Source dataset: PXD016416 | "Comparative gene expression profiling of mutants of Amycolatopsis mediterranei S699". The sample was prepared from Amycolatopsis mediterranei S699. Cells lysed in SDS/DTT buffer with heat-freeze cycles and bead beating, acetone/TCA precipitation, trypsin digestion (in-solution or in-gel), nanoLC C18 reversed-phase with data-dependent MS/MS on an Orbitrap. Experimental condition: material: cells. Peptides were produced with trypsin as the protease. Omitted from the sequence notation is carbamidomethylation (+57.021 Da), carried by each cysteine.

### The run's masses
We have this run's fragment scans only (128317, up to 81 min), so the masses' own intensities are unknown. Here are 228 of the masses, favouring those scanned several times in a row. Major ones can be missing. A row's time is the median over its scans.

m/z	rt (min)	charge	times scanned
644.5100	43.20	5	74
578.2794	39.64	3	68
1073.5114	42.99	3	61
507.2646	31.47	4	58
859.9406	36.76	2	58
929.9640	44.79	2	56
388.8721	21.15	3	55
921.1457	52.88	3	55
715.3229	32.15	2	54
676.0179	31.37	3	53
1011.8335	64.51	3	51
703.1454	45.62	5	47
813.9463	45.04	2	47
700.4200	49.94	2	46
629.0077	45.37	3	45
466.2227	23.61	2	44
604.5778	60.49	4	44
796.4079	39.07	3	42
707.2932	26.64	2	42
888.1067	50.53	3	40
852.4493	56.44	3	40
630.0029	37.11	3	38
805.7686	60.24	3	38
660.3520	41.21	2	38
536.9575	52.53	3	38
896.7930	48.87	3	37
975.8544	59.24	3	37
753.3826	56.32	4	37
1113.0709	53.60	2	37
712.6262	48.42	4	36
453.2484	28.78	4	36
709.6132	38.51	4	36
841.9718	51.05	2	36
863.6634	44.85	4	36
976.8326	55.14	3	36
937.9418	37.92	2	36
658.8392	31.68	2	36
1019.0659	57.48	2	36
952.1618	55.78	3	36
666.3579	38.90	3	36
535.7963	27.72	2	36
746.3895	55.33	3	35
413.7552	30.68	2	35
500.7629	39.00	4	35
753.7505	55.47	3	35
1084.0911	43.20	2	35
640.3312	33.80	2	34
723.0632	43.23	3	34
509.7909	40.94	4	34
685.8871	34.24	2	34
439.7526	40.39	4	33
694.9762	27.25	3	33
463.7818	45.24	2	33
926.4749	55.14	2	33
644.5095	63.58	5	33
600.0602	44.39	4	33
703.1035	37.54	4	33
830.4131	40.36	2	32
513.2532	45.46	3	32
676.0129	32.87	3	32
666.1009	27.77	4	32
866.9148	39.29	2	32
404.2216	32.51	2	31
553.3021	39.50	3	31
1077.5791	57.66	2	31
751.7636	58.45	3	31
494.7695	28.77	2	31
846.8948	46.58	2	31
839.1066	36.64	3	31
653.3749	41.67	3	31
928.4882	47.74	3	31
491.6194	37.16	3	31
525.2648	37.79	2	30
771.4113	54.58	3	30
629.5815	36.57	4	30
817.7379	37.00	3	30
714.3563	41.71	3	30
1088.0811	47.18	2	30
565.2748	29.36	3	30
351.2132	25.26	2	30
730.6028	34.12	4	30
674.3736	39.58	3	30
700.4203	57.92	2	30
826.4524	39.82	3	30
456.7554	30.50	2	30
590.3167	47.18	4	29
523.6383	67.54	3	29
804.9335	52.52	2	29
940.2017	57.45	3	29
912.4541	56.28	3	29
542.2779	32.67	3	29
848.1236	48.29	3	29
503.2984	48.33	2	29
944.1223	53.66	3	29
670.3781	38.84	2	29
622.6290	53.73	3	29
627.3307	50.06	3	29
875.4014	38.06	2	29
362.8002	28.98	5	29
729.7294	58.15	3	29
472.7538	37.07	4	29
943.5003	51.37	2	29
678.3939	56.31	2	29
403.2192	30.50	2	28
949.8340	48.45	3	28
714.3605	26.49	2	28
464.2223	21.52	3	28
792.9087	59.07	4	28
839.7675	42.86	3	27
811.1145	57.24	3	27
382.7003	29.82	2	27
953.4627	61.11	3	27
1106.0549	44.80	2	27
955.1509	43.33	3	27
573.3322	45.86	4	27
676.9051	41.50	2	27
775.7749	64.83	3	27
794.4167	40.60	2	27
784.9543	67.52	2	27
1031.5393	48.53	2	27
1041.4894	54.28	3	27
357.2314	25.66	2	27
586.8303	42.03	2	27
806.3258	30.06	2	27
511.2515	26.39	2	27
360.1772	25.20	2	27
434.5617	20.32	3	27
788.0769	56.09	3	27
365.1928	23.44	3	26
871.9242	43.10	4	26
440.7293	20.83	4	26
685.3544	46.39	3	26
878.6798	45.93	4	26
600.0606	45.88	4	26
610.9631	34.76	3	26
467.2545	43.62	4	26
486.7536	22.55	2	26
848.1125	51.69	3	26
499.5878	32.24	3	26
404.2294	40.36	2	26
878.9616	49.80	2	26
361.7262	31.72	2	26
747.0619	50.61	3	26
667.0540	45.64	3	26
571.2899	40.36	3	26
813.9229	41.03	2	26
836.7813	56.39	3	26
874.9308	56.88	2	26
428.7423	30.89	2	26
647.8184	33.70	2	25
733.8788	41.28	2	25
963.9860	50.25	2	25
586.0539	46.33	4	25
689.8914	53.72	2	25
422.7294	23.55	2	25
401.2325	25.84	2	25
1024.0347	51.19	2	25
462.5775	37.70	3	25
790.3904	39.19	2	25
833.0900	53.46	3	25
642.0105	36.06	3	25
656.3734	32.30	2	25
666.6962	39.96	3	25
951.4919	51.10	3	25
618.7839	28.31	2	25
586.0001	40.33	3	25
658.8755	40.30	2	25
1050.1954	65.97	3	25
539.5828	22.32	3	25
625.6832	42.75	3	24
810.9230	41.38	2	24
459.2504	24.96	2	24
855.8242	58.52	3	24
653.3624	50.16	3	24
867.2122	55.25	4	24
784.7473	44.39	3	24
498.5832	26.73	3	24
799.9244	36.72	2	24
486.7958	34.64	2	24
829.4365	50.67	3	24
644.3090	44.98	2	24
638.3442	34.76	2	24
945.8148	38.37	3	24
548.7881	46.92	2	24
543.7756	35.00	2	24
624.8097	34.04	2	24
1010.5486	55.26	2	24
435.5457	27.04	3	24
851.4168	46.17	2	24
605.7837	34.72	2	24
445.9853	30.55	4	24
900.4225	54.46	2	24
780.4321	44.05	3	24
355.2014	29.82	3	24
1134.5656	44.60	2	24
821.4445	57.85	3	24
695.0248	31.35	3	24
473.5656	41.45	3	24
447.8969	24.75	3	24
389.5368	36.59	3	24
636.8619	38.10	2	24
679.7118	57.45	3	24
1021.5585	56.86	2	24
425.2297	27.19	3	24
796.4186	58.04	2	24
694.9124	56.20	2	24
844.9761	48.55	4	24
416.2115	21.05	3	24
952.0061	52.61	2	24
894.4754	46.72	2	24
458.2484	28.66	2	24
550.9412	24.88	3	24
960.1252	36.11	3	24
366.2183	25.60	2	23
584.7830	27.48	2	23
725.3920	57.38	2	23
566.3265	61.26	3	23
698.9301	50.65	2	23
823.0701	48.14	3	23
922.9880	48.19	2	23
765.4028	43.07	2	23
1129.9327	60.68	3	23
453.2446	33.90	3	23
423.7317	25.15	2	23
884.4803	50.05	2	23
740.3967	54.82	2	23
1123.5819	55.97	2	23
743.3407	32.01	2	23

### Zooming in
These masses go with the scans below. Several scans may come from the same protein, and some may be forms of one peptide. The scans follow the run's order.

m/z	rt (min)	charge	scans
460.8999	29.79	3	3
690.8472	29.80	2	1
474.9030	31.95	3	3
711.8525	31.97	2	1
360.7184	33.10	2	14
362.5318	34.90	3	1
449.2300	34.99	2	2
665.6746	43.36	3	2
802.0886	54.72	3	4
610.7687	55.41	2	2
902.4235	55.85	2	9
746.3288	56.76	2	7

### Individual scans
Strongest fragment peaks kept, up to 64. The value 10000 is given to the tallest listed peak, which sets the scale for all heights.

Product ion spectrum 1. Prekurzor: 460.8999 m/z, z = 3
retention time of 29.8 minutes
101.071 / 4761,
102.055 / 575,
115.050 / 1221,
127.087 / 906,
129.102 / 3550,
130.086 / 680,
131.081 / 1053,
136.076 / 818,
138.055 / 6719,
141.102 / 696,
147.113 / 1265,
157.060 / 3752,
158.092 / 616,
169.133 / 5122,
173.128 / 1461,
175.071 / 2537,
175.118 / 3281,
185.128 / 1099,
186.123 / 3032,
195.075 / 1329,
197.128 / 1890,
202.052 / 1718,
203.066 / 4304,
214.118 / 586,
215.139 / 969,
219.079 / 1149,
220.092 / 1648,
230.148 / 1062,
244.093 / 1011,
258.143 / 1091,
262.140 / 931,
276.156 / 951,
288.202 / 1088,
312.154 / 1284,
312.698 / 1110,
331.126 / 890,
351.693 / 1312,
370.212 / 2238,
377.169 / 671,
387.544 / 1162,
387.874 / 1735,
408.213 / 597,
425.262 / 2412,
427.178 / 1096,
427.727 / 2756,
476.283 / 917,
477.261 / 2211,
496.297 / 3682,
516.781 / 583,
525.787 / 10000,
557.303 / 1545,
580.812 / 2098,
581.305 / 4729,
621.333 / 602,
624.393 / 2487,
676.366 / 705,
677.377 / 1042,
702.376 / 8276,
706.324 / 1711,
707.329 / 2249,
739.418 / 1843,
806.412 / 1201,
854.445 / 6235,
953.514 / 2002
Ranked matches:
* SDQPVDDKAHIR	0.99
Interpreted peaks: 175.118 = y1 | 288.202 = y2 | 425.262 = y3 | 496.297 = y4 | 624.393 = y5 | 312.698 = y5^2 | 739.418 = y6 | 370.212 = y6^2 | 854.445 = y7 | 427.727 = y7^2 | 953.514 = y8 | 477.261 = y8^2 | 525.787 = y9^2 | 203.066 = b2 | 331.126 = b3 | 158.092 = y1-NH3 | 516.781 = y9-H2O^2 | 580.812 = y10-H2O^2 | 581.305 = y10-NH3^2 | 175.071 = a2 | 169.133 = internal PV-CO | 197.128 = internal PV | 244.093 = internal DQ | 312.154 = internal PVD | 427.178 = internal PVDD | 101.071 = immonium Q

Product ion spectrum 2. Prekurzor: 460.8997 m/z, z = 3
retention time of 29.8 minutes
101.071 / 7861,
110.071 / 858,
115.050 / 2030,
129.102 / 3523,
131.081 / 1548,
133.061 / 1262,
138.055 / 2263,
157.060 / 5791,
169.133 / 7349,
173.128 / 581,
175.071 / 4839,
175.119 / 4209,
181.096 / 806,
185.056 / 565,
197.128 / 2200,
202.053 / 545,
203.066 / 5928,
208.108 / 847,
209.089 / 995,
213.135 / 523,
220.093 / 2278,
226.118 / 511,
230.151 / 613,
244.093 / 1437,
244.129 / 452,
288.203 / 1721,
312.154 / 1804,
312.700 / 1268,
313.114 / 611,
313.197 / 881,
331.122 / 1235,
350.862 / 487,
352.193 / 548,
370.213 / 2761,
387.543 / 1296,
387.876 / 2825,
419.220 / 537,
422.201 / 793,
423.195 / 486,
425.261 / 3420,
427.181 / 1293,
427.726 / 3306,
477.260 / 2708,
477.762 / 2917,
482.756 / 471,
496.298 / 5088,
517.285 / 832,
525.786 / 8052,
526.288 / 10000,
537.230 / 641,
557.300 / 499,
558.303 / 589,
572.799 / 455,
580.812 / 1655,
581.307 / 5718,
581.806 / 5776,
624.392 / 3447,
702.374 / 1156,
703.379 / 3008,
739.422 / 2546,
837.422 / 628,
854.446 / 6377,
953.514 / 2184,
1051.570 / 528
The same precursor as scan 1 and at about the same time. Shared peaks include scan 1's y5^2, y6, y6^2, y7, y7^2, y8, y8^2 and y9^2.
Ranked matches:
* SDQPVDDKAHIR	0.99
Interpreted peaks: 175.119 = y1 | 288.203 = y2 | 425.261 = y3 | 213.135 = y3^2 | 496.298 = y4 | 624.392 = y5 | 312.700 = y5^2 | 739.422 = y6 | 370.213 = y6^2 | 854.446 = y7 | 427.726 = y7^2 | 953.514 = y8 | 477.260 = y8^2 | 525.786 = y9^2 | 350.862 = y9^3 | 203.066 = b2 | 331.122 = b3 | 837.422 = y7-NH3 | 580.812 = y10-H2O^2 | 581.307 = y10-NH3^2 | 185.056 = b2-H2O | 313.114 = b3-H2O | 175.071 = a2 | 169.133 = internal PV-CO | 197.128 = internal PV | 226.118 = internal QP | 244.093 = internal DQ | 244.129 = internal DK | 312.154 = internal PVD | 427.181 = internal PVDD | 101.071 = immonium Q | 110.071 = immonium H | 477.762 = y8^2 M+1 | 526.288 = y9^2 M+1 | 581.806 = y10-NH3^2 M+1

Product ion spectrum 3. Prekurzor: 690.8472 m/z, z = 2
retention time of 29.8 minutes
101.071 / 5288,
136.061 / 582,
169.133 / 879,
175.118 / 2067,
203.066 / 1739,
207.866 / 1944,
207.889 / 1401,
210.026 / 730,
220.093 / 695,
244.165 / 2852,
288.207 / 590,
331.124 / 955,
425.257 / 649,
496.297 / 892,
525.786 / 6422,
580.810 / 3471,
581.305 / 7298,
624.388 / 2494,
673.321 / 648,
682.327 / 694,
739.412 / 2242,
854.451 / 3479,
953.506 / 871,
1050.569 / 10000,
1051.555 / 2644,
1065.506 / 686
The same neutral mass as scan 1, in a different charge state and at about the same time. Recurring here: that scan's y2, y3, y4, y5, y6, y7, y8 and y9^2.
Ranked matches:
* SDQPVDDKAHIR	0.99
Interpreted peaks: 175.118 = y1 | 288.207 = y2 | 425.257 = y3 | 496.297 = y4 | 624.388 = y5 | 739.412 = y6 | 854.451 = y7 | 953.506 = y8 | 1050.569 = y9 | 525.786 = y9^2 | 203.066 = b2 | 331.124 = b3 | 580.810 = y10-H2O^2 | 581.305 = y10-NH3^2 | 682.327 = precursor-NH3^2 | 101.071 = immonium Q

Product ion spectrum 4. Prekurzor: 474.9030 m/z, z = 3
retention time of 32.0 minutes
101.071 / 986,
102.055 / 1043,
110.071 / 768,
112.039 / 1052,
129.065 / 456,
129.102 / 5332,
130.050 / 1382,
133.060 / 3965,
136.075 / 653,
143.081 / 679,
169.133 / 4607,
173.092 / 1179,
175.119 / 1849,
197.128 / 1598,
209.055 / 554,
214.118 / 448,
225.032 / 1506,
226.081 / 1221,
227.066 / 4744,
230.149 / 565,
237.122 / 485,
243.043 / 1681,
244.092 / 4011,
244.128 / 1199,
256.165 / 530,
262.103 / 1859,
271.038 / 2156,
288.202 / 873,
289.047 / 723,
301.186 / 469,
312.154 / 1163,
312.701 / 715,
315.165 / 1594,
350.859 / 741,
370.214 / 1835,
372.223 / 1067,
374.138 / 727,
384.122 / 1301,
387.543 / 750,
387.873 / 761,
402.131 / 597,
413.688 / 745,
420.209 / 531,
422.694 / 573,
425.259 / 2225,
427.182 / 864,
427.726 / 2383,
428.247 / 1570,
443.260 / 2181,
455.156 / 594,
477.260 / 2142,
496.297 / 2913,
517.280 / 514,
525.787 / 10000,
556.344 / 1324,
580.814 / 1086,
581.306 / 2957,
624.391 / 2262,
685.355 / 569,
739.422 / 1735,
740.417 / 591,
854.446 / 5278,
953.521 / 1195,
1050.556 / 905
Relative to scan 3, the neutral mass is about 42.01 Da heavier. The peaks in common include scan 3's y3, y4, y5, y6, y7, y8, y9 and y9^2.
Ranked matches:
* (+42.01)-SDQPVDDKAHIR	0.99
Interpreted peaks: 175.119 = y1 | 288.202 = y2 | 425.259 = y3 | 496.297 = y4 | 624.391 = y5 | 312.701 = y5^2 | 739.422 = y6 | 370.214 = y6^2 | 854.446 = y7 | 427.726 = y7^2 | 953.521 = y8 | 477.260 = y8^2 | 1050.556 = y9 | 525.787 = y9^2 | 350.859 = y9^3 | 130.050 = b1 | 517.280 = y9-NH3^2 | 580.814 = y10-H2O^2 | 581.306 = y10-NH3^2 | 227.066 = b2-H2O | 102.055 = a1 | 169.133 = internal PV-CO | 197.128 = internal PV | 244.092 = internal DQ | 244.128 = internal DK | 312.154 = internal PVD | 315.165 = internal DKA | 427.182 = internal PVDD | 101.071 = immonium Q | 110.071 = immonium H

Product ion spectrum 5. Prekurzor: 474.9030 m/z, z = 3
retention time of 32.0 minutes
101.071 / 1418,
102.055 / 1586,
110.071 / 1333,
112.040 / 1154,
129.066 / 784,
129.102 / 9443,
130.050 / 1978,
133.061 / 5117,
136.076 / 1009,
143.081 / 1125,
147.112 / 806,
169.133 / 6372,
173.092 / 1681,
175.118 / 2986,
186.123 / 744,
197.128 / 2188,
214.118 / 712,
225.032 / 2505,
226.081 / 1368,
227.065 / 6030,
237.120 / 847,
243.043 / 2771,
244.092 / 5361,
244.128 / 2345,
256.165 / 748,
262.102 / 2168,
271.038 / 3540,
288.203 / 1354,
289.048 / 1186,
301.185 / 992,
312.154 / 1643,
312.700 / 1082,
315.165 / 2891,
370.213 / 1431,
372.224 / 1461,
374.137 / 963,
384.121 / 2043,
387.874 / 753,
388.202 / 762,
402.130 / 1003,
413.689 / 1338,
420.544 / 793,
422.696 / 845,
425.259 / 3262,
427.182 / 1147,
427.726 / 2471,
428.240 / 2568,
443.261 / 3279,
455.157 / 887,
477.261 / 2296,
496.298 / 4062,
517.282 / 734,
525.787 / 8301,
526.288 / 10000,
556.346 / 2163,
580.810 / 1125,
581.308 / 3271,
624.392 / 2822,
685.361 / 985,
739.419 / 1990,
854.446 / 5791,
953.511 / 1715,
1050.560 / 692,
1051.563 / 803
The same precursor as scan 4 and at about the same time. The peaks in common include that scan's y6, y6^2, y7, y7^2, y8, y8^2, y9 and y9^2.
Ranked matches:
* (+42.01)-SDQPVDDKAHIR	0.99
Interpreted peaks: 175.118 = y1 | 288.203 = y2 | 425.259 = y3 | 496.298 = y4 | 624.392 = y5 | 312.700 = y5^2 | 739.419 = y6 | 370.213 = y6^2 | 854.446 = y7 | 427.726 = y7^2 | 953.511 = y8 | 477.261 = y8^2 | 1050.560 = y9 | 525.787 = y9^2 | 130.050 = b1 | 580.810 = y10-H2O^2 | 581.308 = y10-NH3^2 | 227.065 = b2-H2O | 102.055 = a1 | 312.154 = internal PVD | 315.165 = internal DKA | 427.182 = internal PVDD | 101.071 = immonium Q | 110.071 = immonium H | 526.288 = y9^2 M+1 | 1051.563 = y9 M+1

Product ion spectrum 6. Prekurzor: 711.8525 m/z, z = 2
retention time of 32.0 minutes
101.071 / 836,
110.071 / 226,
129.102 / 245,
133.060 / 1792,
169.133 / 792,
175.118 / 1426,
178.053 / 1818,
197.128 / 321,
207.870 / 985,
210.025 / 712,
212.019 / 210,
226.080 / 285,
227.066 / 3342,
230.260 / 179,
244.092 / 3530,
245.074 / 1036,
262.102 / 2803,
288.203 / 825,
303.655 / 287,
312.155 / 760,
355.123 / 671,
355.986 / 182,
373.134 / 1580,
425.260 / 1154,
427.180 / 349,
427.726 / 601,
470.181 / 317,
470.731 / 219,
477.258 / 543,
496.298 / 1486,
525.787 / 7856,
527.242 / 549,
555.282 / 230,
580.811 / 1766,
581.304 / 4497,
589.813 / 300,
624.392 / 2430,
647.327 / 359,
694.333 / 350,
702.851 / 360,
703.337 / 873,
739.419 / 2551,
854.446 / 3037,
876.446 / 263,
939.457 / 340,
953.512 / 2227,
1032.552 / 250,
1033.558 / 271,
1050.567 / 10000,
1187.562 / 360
Same neutral mass as scan 4, in a different charge state and at about the same time. The peaks in common include scan 4's y5, y6, y7, y7^2, y8, y8^2, y9 and y9^2.
Ranked matches:
* (+42.01)-SDQPVDDKAHIR	0.99
Interpreted peaks: 175.118 = y1 | 288.203 = y2 | 425.260 = y3 | 496.298 = y4 | 624.392 = y5 | 739.419 = y6 | 854.446 = y7 | 427.726 = y7^2 | 953.512 = y8 | 477.258 = y8^2 | 1050.567 = y9 | 525.787 = y9^2 | 589.813 = y10^2 | 647.327 = y11^2 | 245.074 = b2 | 373.134 = b3 | 470.181 = b4 | 1032.552 = y9-H2O | 580.811 = y10-H2O^2 | 581.304 = y10-NH3^2 | 227.066 = b2-H2O | 355.123 = b3-H2O | 702.851 = precursor-H2O^2 | 703.337 = precursor-NH3^2 | 169.133 = internal PV-CO | 197.128 = internal PV | 244.092 = internal DQ | 312.155 = internal PVD | 427.180 = internal PVDD | 101.071 = immonium Q | 110.071 = immonium H | 1033.558 = y9-H2O M+1

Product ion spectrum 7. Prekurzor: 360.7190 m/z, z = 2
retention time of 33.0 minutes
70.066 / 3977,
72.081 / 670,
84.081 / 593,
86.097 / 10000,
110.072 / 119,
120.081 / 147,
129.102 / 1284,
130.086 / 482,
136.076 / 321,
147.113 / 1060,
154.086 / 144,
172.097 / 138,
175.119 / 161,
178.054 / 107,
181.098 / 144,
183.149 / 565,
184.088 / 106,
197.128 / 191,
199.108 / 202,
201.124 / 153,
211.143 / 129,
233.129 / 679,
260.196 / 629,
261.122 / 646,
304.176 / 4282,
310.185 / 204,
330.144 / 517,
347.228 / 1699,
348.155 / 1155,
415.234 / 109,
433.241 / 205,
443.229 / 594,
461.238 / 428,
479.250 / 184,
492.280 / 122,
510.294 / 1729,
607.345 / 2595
Ranked matches: not identified

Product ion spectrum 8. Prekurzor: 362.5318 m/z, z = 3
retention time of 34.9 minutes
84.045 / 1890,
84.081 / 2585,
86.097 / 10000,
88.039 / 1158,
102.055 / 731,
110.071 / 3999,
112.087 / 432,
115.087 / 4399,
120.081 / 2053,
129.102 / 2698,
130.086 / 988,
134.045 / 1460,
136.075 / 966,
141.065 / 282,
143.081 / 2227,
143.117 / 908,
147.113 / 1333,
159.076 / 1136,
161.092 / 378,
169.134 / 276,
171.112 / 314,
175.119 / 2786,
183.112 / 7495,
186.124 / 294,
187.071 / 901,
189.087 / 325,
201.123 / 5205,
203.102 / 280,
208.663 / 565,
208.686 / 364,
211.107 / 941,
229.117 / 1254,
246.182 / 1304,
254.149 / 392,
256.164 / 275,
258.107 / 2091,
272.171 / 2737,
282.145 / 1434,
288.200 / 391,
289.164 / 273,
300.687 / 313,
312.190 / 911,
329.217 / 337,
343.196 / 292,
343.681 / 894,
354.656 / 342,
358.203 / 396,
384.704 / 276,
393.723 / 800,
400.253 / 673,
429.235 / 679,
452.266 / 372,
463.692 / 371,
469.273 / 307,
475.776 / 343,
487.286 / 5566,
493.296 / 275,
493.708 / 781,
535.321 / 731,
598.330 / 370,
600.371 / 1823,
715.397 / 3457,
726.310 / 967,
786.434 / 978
Ranked matches: none found

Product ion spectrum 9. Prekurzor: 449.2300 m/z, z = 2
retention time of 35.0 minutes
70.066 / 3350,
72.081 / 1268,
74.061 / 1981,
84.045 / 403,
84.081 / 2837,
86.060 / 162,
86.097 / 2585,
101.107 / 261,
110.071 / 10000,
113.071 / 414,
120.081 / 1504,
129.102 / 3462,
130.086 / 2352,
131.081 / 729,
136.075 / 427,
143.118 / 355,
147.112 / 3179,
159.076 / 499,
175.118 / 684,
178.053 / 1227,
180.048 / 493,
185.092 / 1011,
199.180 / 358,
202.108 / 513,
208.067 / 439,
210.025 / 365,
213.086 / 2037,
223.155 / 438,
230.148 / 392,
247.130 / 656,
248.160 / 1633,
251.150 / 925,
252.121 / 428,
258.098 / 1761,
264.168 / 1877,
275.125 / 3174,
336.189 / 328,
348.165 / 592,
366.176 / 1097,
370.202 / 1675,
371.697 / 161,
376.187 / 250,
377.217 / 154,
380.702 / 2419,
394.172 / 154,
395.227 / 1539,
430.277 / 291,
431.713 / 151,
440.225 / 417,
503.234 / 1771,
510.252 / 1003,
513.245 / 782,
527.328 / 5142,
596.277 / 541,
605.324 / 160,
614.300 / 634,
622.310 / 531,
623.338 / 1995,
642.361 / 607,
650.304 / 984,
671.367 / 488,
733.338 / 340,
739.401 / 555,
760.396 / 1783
Ranked matches:
* HHLDFTK	0.90
Interpreted peaks: 147.112 = y1 | 248.160 = y2 | 395.227 = y3 | 510.252 = y4 | 623.338 = y5 | 760.396 = y6 | 380.702 = y6^2 | 275.125 = b2 | 503.234 = b4 | 252.121 = b4^2 | 650.304 = b5 | 129.102 = y1-H2O | 130.086 = y1-NH3 | 230.148 = y2-H2O | 377.217 = y3-H2O | 605.324 = y5-H2O | 371.697 = y6-H2O^2 | 733.338 = b6-H2O | 247.130 = a2 | 622.310 = a5 | 440.225 = precursor-H2O^2 | 223.155 = internal HL-CO | 251.150 = internal HL | 366.176 = internal HLD | 376.187 = internal LDF | 513.245 = internal HLDF | 74.061 = immonium T | 84.081 = immonium K-NH3 | 86.097 = immonium L/I | 101.107 = immonium K | 110.071 = immonium H | 120.081 = immonium F

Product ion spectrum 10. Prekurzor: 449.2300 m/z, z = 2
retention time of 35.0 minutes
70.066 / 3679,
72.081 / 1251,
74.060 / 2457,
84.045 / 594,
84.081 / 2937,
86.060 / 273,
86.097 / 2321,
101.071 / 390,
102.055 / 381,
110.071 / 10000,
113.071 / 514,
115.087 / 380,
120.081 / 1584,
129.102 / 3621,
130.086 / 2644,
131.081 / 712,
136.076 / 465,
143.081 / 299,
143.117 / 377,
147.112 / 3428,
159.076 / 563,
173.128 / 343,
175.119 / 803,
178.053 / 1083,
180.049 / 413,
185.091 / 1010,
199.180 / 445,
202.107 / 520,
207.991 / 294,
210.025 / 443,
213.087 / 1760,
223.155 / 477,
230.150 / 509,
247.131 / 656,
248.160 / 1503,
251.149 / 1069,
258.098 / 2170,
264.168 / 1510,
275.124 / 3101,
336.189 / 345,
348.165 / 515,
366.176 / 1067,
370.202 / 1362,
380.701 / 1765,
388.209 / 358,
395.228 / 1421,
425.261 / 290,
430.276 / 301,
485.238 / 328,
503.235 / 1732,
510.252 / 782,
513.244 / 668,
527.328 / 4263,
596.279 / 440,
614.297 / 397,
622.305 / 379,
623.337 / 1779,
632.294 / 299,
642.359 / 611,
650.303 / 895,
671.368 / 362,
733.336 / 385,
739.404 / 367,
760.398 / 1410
Same precursor as scan 9 and at about the same time. Shared peaks include scan 9's b5, y1, y2, y3, y4, y5, y6 and y6^2.
Ranked matches:
* HHLDFTK	0.90
Interpreted peaks: 147.112 = y1 | 248.160 = y2 | 395.228 = y3 | 510.252 = y4 | 623.337 = y5 | 760.398 = y6 | 380.701 = y6^2 | 275.124 = b2 | 388.209 = b3 | 503.235 = b4 | 650.303 = b5 | 129.102 = y1-H2O | 130.086 = y1-NH3 | 230.150 = y2-H2O | 632.294 = b5-H2O | 733.336 = b6-H2O | 247.131 = a2 | 622.305 = a5 | 223.155 = internal HL-CO | 251.149 = internal HL | 366.176 = internal HLD | 513.244 = internal HLDF | 74.060 = immonium T | 84.081 = immonium K-NH3 | 86.097 = immonium L/I | 110.071 = immonium H | 120.081 = immonium F

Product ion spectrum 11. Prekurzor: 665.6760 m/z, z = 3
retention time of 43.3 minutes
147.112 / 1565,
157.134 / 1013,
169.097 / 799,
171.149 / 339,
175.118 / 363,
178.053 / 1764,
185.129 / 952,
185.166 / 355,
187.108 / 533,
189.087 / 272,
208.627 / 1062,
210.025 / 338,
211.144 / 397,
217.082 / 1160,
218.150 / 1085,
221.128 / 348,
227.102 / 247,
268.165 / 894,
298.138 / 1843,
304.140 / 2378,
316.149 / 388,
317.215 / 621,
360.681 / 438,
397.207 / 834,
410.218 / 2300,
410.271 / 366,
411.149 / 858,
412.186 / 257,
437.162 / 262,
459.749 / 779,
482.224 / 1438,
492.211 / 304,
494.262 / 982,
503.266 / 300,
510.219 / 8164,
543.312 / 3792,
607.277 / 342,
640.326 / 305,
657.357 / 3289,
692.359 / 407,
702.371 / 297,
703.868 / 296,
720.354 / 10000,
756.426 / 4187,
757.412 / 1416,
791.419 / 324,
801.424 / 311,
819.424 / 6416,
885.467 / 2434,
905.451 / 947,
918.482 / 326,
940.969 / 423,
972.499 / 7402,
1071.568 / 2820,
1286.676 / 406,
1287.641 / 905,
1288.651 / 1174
Ranked matches: unidentified

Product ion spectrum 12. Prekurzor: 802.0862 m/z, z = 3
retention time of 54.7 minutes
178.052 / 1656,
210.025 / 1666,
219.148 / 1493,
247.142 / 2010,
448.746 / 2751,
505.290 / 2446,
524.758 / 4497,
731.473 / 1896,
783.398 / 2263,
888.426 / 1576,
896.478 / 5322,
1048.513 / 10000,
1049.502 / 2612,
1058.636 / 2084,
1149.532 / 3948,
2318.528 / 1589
Ranked matches:
* QSAKPDGVILVFTPGEWDAFVK	0.60
Interpreted peaks: 1048.513 = y9 | 524.758 = y9^2 | 783.398 = b8 | 896.478 = b9 | 448.746 = b9^2 | 505.290 = b10^2 | 219.148 = internal VF-CO | 247.142 = internal VF

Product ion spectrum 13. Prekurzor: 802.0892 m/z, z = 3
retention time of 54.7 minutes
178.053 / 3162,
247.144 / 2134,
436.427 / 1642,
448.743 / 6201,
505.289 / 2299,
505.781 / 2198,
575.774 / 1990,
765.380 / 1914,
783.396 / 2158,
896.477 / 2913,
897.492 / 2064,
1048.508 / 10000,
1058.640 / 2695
Ranked matches:
* QSAKPDGVILVFTPGEWDAFVK	0.60
Interpreted peaks: 765.380 = y6 | 1048.508 = y9 | 783.396 = b8 | 896.477 = b9 | 448.743 = b9^2 | 505.289 = b10^2 | 247.144 = internal VF

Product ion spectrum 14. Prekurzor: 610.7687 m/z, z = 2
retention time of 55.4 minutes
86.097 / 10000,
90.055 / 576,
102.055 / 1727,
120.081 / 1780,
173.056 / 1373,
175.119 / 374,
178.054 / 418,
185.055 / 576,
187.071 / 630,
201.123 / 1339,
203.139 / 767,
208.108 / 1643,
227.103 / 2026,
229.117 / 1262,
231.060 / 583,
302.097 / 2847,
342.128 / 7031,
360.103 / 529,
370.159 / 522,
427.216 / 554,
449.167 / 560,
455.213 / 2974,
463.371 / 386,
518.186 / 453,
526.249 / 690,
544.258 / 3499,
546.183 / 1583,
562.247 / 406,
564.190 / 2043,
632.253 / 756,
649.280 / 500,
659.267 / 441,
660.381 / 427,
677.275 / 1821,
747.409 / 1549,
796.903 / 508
Ranked matches:
* DGEFDLPEDLA	0.99
Interpreted peaks: 90.055 = y1 | 203.139 = y2 | 544.258 = y5 | 173.056 = b2 | 302.097 = b3 | 449.167 = b4 | 564.190 = b5 | 677.275 = b6 | 526.249 = y5-H2O | 546.183 = b5-H2O | 659.267 = b6-H2O | 649.280 = a6 | 187.071 = internal GE | 201.123 = internal DL-CO | 227.103 = internal PE | 229.117 = internal DL | 342.128 = internal PED | 455.213 = internal DLPE | 86.097 = immonium L/I | 102.055 = immonium E | 120.081 = immonium F

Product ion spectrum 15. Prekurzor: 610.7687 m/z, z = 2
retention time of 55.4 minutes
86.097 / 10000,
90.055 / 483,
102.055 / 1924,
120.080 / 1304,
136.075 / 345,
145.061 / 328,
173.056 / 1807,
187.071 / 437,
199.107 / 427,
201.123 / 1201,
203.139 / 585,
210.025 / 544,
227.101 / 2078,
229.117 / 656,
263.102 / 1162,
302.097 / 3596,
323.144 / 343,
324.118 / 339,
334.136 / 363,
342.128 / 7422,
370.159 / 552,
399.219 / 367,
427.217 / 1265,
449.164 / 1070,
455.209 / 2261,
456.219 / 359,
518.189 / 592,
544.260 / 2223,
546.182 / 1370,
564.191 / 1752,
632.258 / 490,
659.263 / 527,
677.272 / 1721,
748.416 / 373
Same precursor as scan 14 and at about the same time. Recurring here: that scan's b2, b3, b4, b5, b6, y1, y2 and y5.
Ranked matches:
* DGEFDLPEDLA	0.99
Interpreted peaks: 90.055 = y1 | 203.139 = y2 | 544.260 = y5 | 173.056 = b2 | 302.097 = b3 | 449.164 = b4 | 564.191 = b5 | 677.272 = b6 | 546.182 = b5-H2O | 659.263 = b6-H2O | 145.061 = a2 | 187.071 = internal GE | 199.107 = internal PE-CO | 201.123 = internal DL-CO | 227.101 = internal PE | 229.117 = internal DL | 263.102 = internal FD | 324.118 = internal PED-H2O | 334.136 = internal GEF | 342.128 = internal PED | 455.209 = internal DLPE | 86.097 = immonium L/I | 102.055 = immonium E | 120.080 = immonium F

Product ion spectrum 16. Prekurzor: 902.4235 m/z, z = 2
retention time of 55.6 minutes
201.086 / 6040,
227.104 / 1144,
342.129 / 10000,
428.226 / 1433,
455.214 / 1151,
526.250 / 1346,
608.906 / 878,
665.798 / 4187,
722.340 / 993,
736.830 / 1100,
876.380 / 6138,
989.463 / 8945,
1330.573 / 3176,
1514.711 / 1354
Ranked matches:
* GVRDGEFDLPEDLAAEA	0.90
Interpreted peaks: 428.226 = b4 | 876.380 = b8 | 989.463 = b9 | 1330.573 = b12 | 665.798 = b12^2 | 722.340 = b13^2 | 1514.711 = b14 | 201.086 = y2-H2O | 227.104 = internal PE | 342.129 = internal PED | 455.214 = internal DLPE | 526.250 = internal PEDLA

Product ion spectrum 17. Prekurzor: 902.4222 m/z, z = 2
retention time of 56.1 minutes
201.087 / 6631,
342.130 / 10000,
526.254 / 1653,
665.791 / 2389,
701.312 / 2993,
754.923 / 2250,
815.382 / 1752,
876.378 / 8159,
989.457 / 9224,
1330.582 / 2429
Same precursor as scan 16. Recurring here: that scan's b8, b9, b12 and b12^2.
Ranked matches:
* GVRDGEFDLPEDLAAEA	0.60
Interpreted peaks: 815.382 = y8 | 876.378 = b8 | 989.457 = b9 | 1330.582 = b12 | 665.791 = b12^2 | 201.087 = y2-H2O | 342.130 = internal PED

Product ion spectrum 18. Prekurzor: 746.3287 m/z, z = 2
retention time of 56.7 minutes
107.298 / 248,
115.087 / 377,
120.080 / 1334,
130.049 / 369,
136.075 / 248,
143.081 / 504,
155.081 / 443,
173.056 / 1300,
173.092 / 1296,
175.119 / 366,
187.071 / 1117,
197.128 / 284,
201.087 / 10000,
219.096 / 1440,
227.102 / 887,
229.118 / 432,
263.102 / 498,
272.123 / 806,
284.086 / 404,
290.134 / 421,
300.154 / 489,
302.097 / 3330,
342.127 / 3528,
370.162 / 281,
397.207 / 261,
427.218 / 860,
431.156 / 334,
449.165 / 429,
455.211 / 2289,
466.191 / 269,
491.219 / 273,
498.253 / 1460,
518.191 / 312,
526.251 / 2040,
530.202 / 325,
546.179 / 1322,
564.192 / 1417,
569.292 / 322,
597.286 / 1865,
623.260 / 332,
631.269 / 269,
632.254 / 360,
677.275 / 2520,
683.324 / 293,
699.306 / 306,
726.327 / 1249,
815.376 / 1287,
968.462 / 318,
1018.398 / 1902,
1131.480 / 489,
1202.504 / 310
Against scan 14, the neutral mass is about 271.12 Da heavier. Shared peaks include scan 14's b2, b3, b4, b5 and b6. Moved by the same mass: that scan's y5 to 815.376 (y8 here).
Ranked matches:
* DGEFDLPEDLAAEA	0.99
Interpreted peaks: 219.096 = y2 | 290.134 = y3 | 815.376 = y8 | 173.056 = b2 | 302.097 = b3 | 449.165 = b4 | 564.192 = b5 | 677.275 = b6 | 1018.398 = b9 | 1131.480 = b10 | 201.087 = y2-H2O | 272.123 = y3-H2O | 284.086 = b3-H2O | 431.156 = b4-H2O | 546.179 = b5-H2O | 115.087 = internal AA-CO | 143.081 = internal AA | 187.071 = internal GE | 227.102 = internal PE | 229.118 = internal DL | 263.102 = internal FD | 300.154 = internal DLA | 342.127 = internal PED | 455.211 = internal DLPE | 526.251 = internal PEDLA | 597.286 = internal PEDLAA | 120.080 = immonium F

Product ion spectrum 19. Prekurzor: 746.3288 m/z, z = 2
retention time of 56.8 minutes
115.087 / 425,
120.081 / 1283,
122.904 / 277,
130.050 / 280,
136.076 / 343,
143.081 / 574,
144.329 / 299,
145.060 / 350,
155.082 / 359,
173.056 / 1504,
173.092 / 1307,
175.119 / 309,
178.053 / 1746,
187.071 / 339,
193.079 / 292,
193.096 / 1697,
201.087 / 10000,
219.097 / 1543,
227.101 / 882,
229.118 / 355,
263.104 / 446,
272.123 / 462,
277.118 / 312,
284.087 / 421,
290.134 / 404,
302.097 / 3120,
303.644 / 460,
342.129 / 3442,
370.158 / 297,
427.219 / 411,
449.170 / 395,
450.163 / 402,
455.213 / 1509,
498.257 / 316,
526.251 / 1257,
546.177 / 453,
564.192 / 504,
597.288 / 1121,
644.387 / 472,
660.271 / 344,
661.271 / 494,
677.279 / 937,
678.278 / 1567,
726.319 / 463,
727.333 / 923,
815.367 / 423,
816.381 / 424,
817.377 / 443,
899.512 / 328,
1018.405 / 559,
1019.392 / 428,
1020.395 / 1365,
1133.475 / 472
The same precursor as scan 18 and at about the same time. The peaks in common include that scan's b3, b4, b5, b6, b9, y2, y3 and y8.
Ranked matches:
* DGEFDLPEDLAAEA	0.99
Interpreted peaks: 219.097 = y2 | 290.134 = y3 | 815.367 = y8 | 173.056 = b2 | 302.097 = b3 | 449.170 = b4 | 564.192 = b5 | 677.279 = b6 | 1018.405 = b9 | 201.087 = y2-H2O | 272.123 = y3-H2O | 284.087 = b3-H2O | 546.177 = b5-H2O | 145.060 = a2 | 115.087 = internal AA-CO | 143.081 = internal AA | 187.071 = internal GE | 227.101 = internal PE | 229.118 = internal DL | 263.104 = internal FD | 277.118 = internal EF | 342.129 = internal PED | 455.213 = internal DLPE | 526.251 = internal PEDLA | 597.288 = internal PEDLAA | 120.081 = immonium F

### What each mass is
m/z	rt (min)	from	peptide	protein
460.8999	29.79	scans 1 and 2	SDQPVDDKAHIR	DUF397 domain-containing protein (A0A9R0NT87)
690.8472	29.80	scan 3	SDQPVDDKAHIR	DUF397 domain-containing protein (A0A9R0NT87)
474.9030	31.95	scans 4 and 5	(+42.01)-SDQPVDDKAHIR	DUF397 domain-containing protein (A0A9R0NT87)
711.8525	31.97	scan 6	(+42.01)-SDQPVDDKAHIR	DUF397 domain-containing protein (A0A9R0NT87)
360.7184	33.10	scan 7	unlabelled	-
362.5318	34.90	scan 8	unlabelled	-
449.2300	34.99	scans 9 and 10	HHLDFTK	DUF397 domain-containing protein (A0A9R0NT87)
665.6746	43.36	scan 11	unlabelled	-
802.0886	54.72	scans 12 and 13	QSAKPDGVILVFTPGEWDAFVK (uncertain)	DUF397 domain-containing protein (A0A9R0NT87), if the peptide is right
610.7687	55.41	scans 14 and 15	DGEFDLPEDLA	DUF397 domain-containing protein (A0A9R0NT87)
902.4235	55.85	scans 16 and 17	GVRDGEFDLPEDLAAEA	DUF397 domain-containing protein (A0A9R0NT87)
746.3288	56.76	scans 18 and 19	DGEFDLPEDLAAEA	DUF397 domain-containing protein (A0A9R0NT87)

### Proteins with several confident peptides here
- Scans 1, 2, 3, 4, 5, 6, 9, 10, 14, 15, 16, 18 and 19: 5 peptides of DUF397 domain-containing protein (RAM_08575, A0A9R0NT87). These scans cover residues 2-20 and 77-93 of its 93 residues. Scans 12, 13 and 17 may belong here too.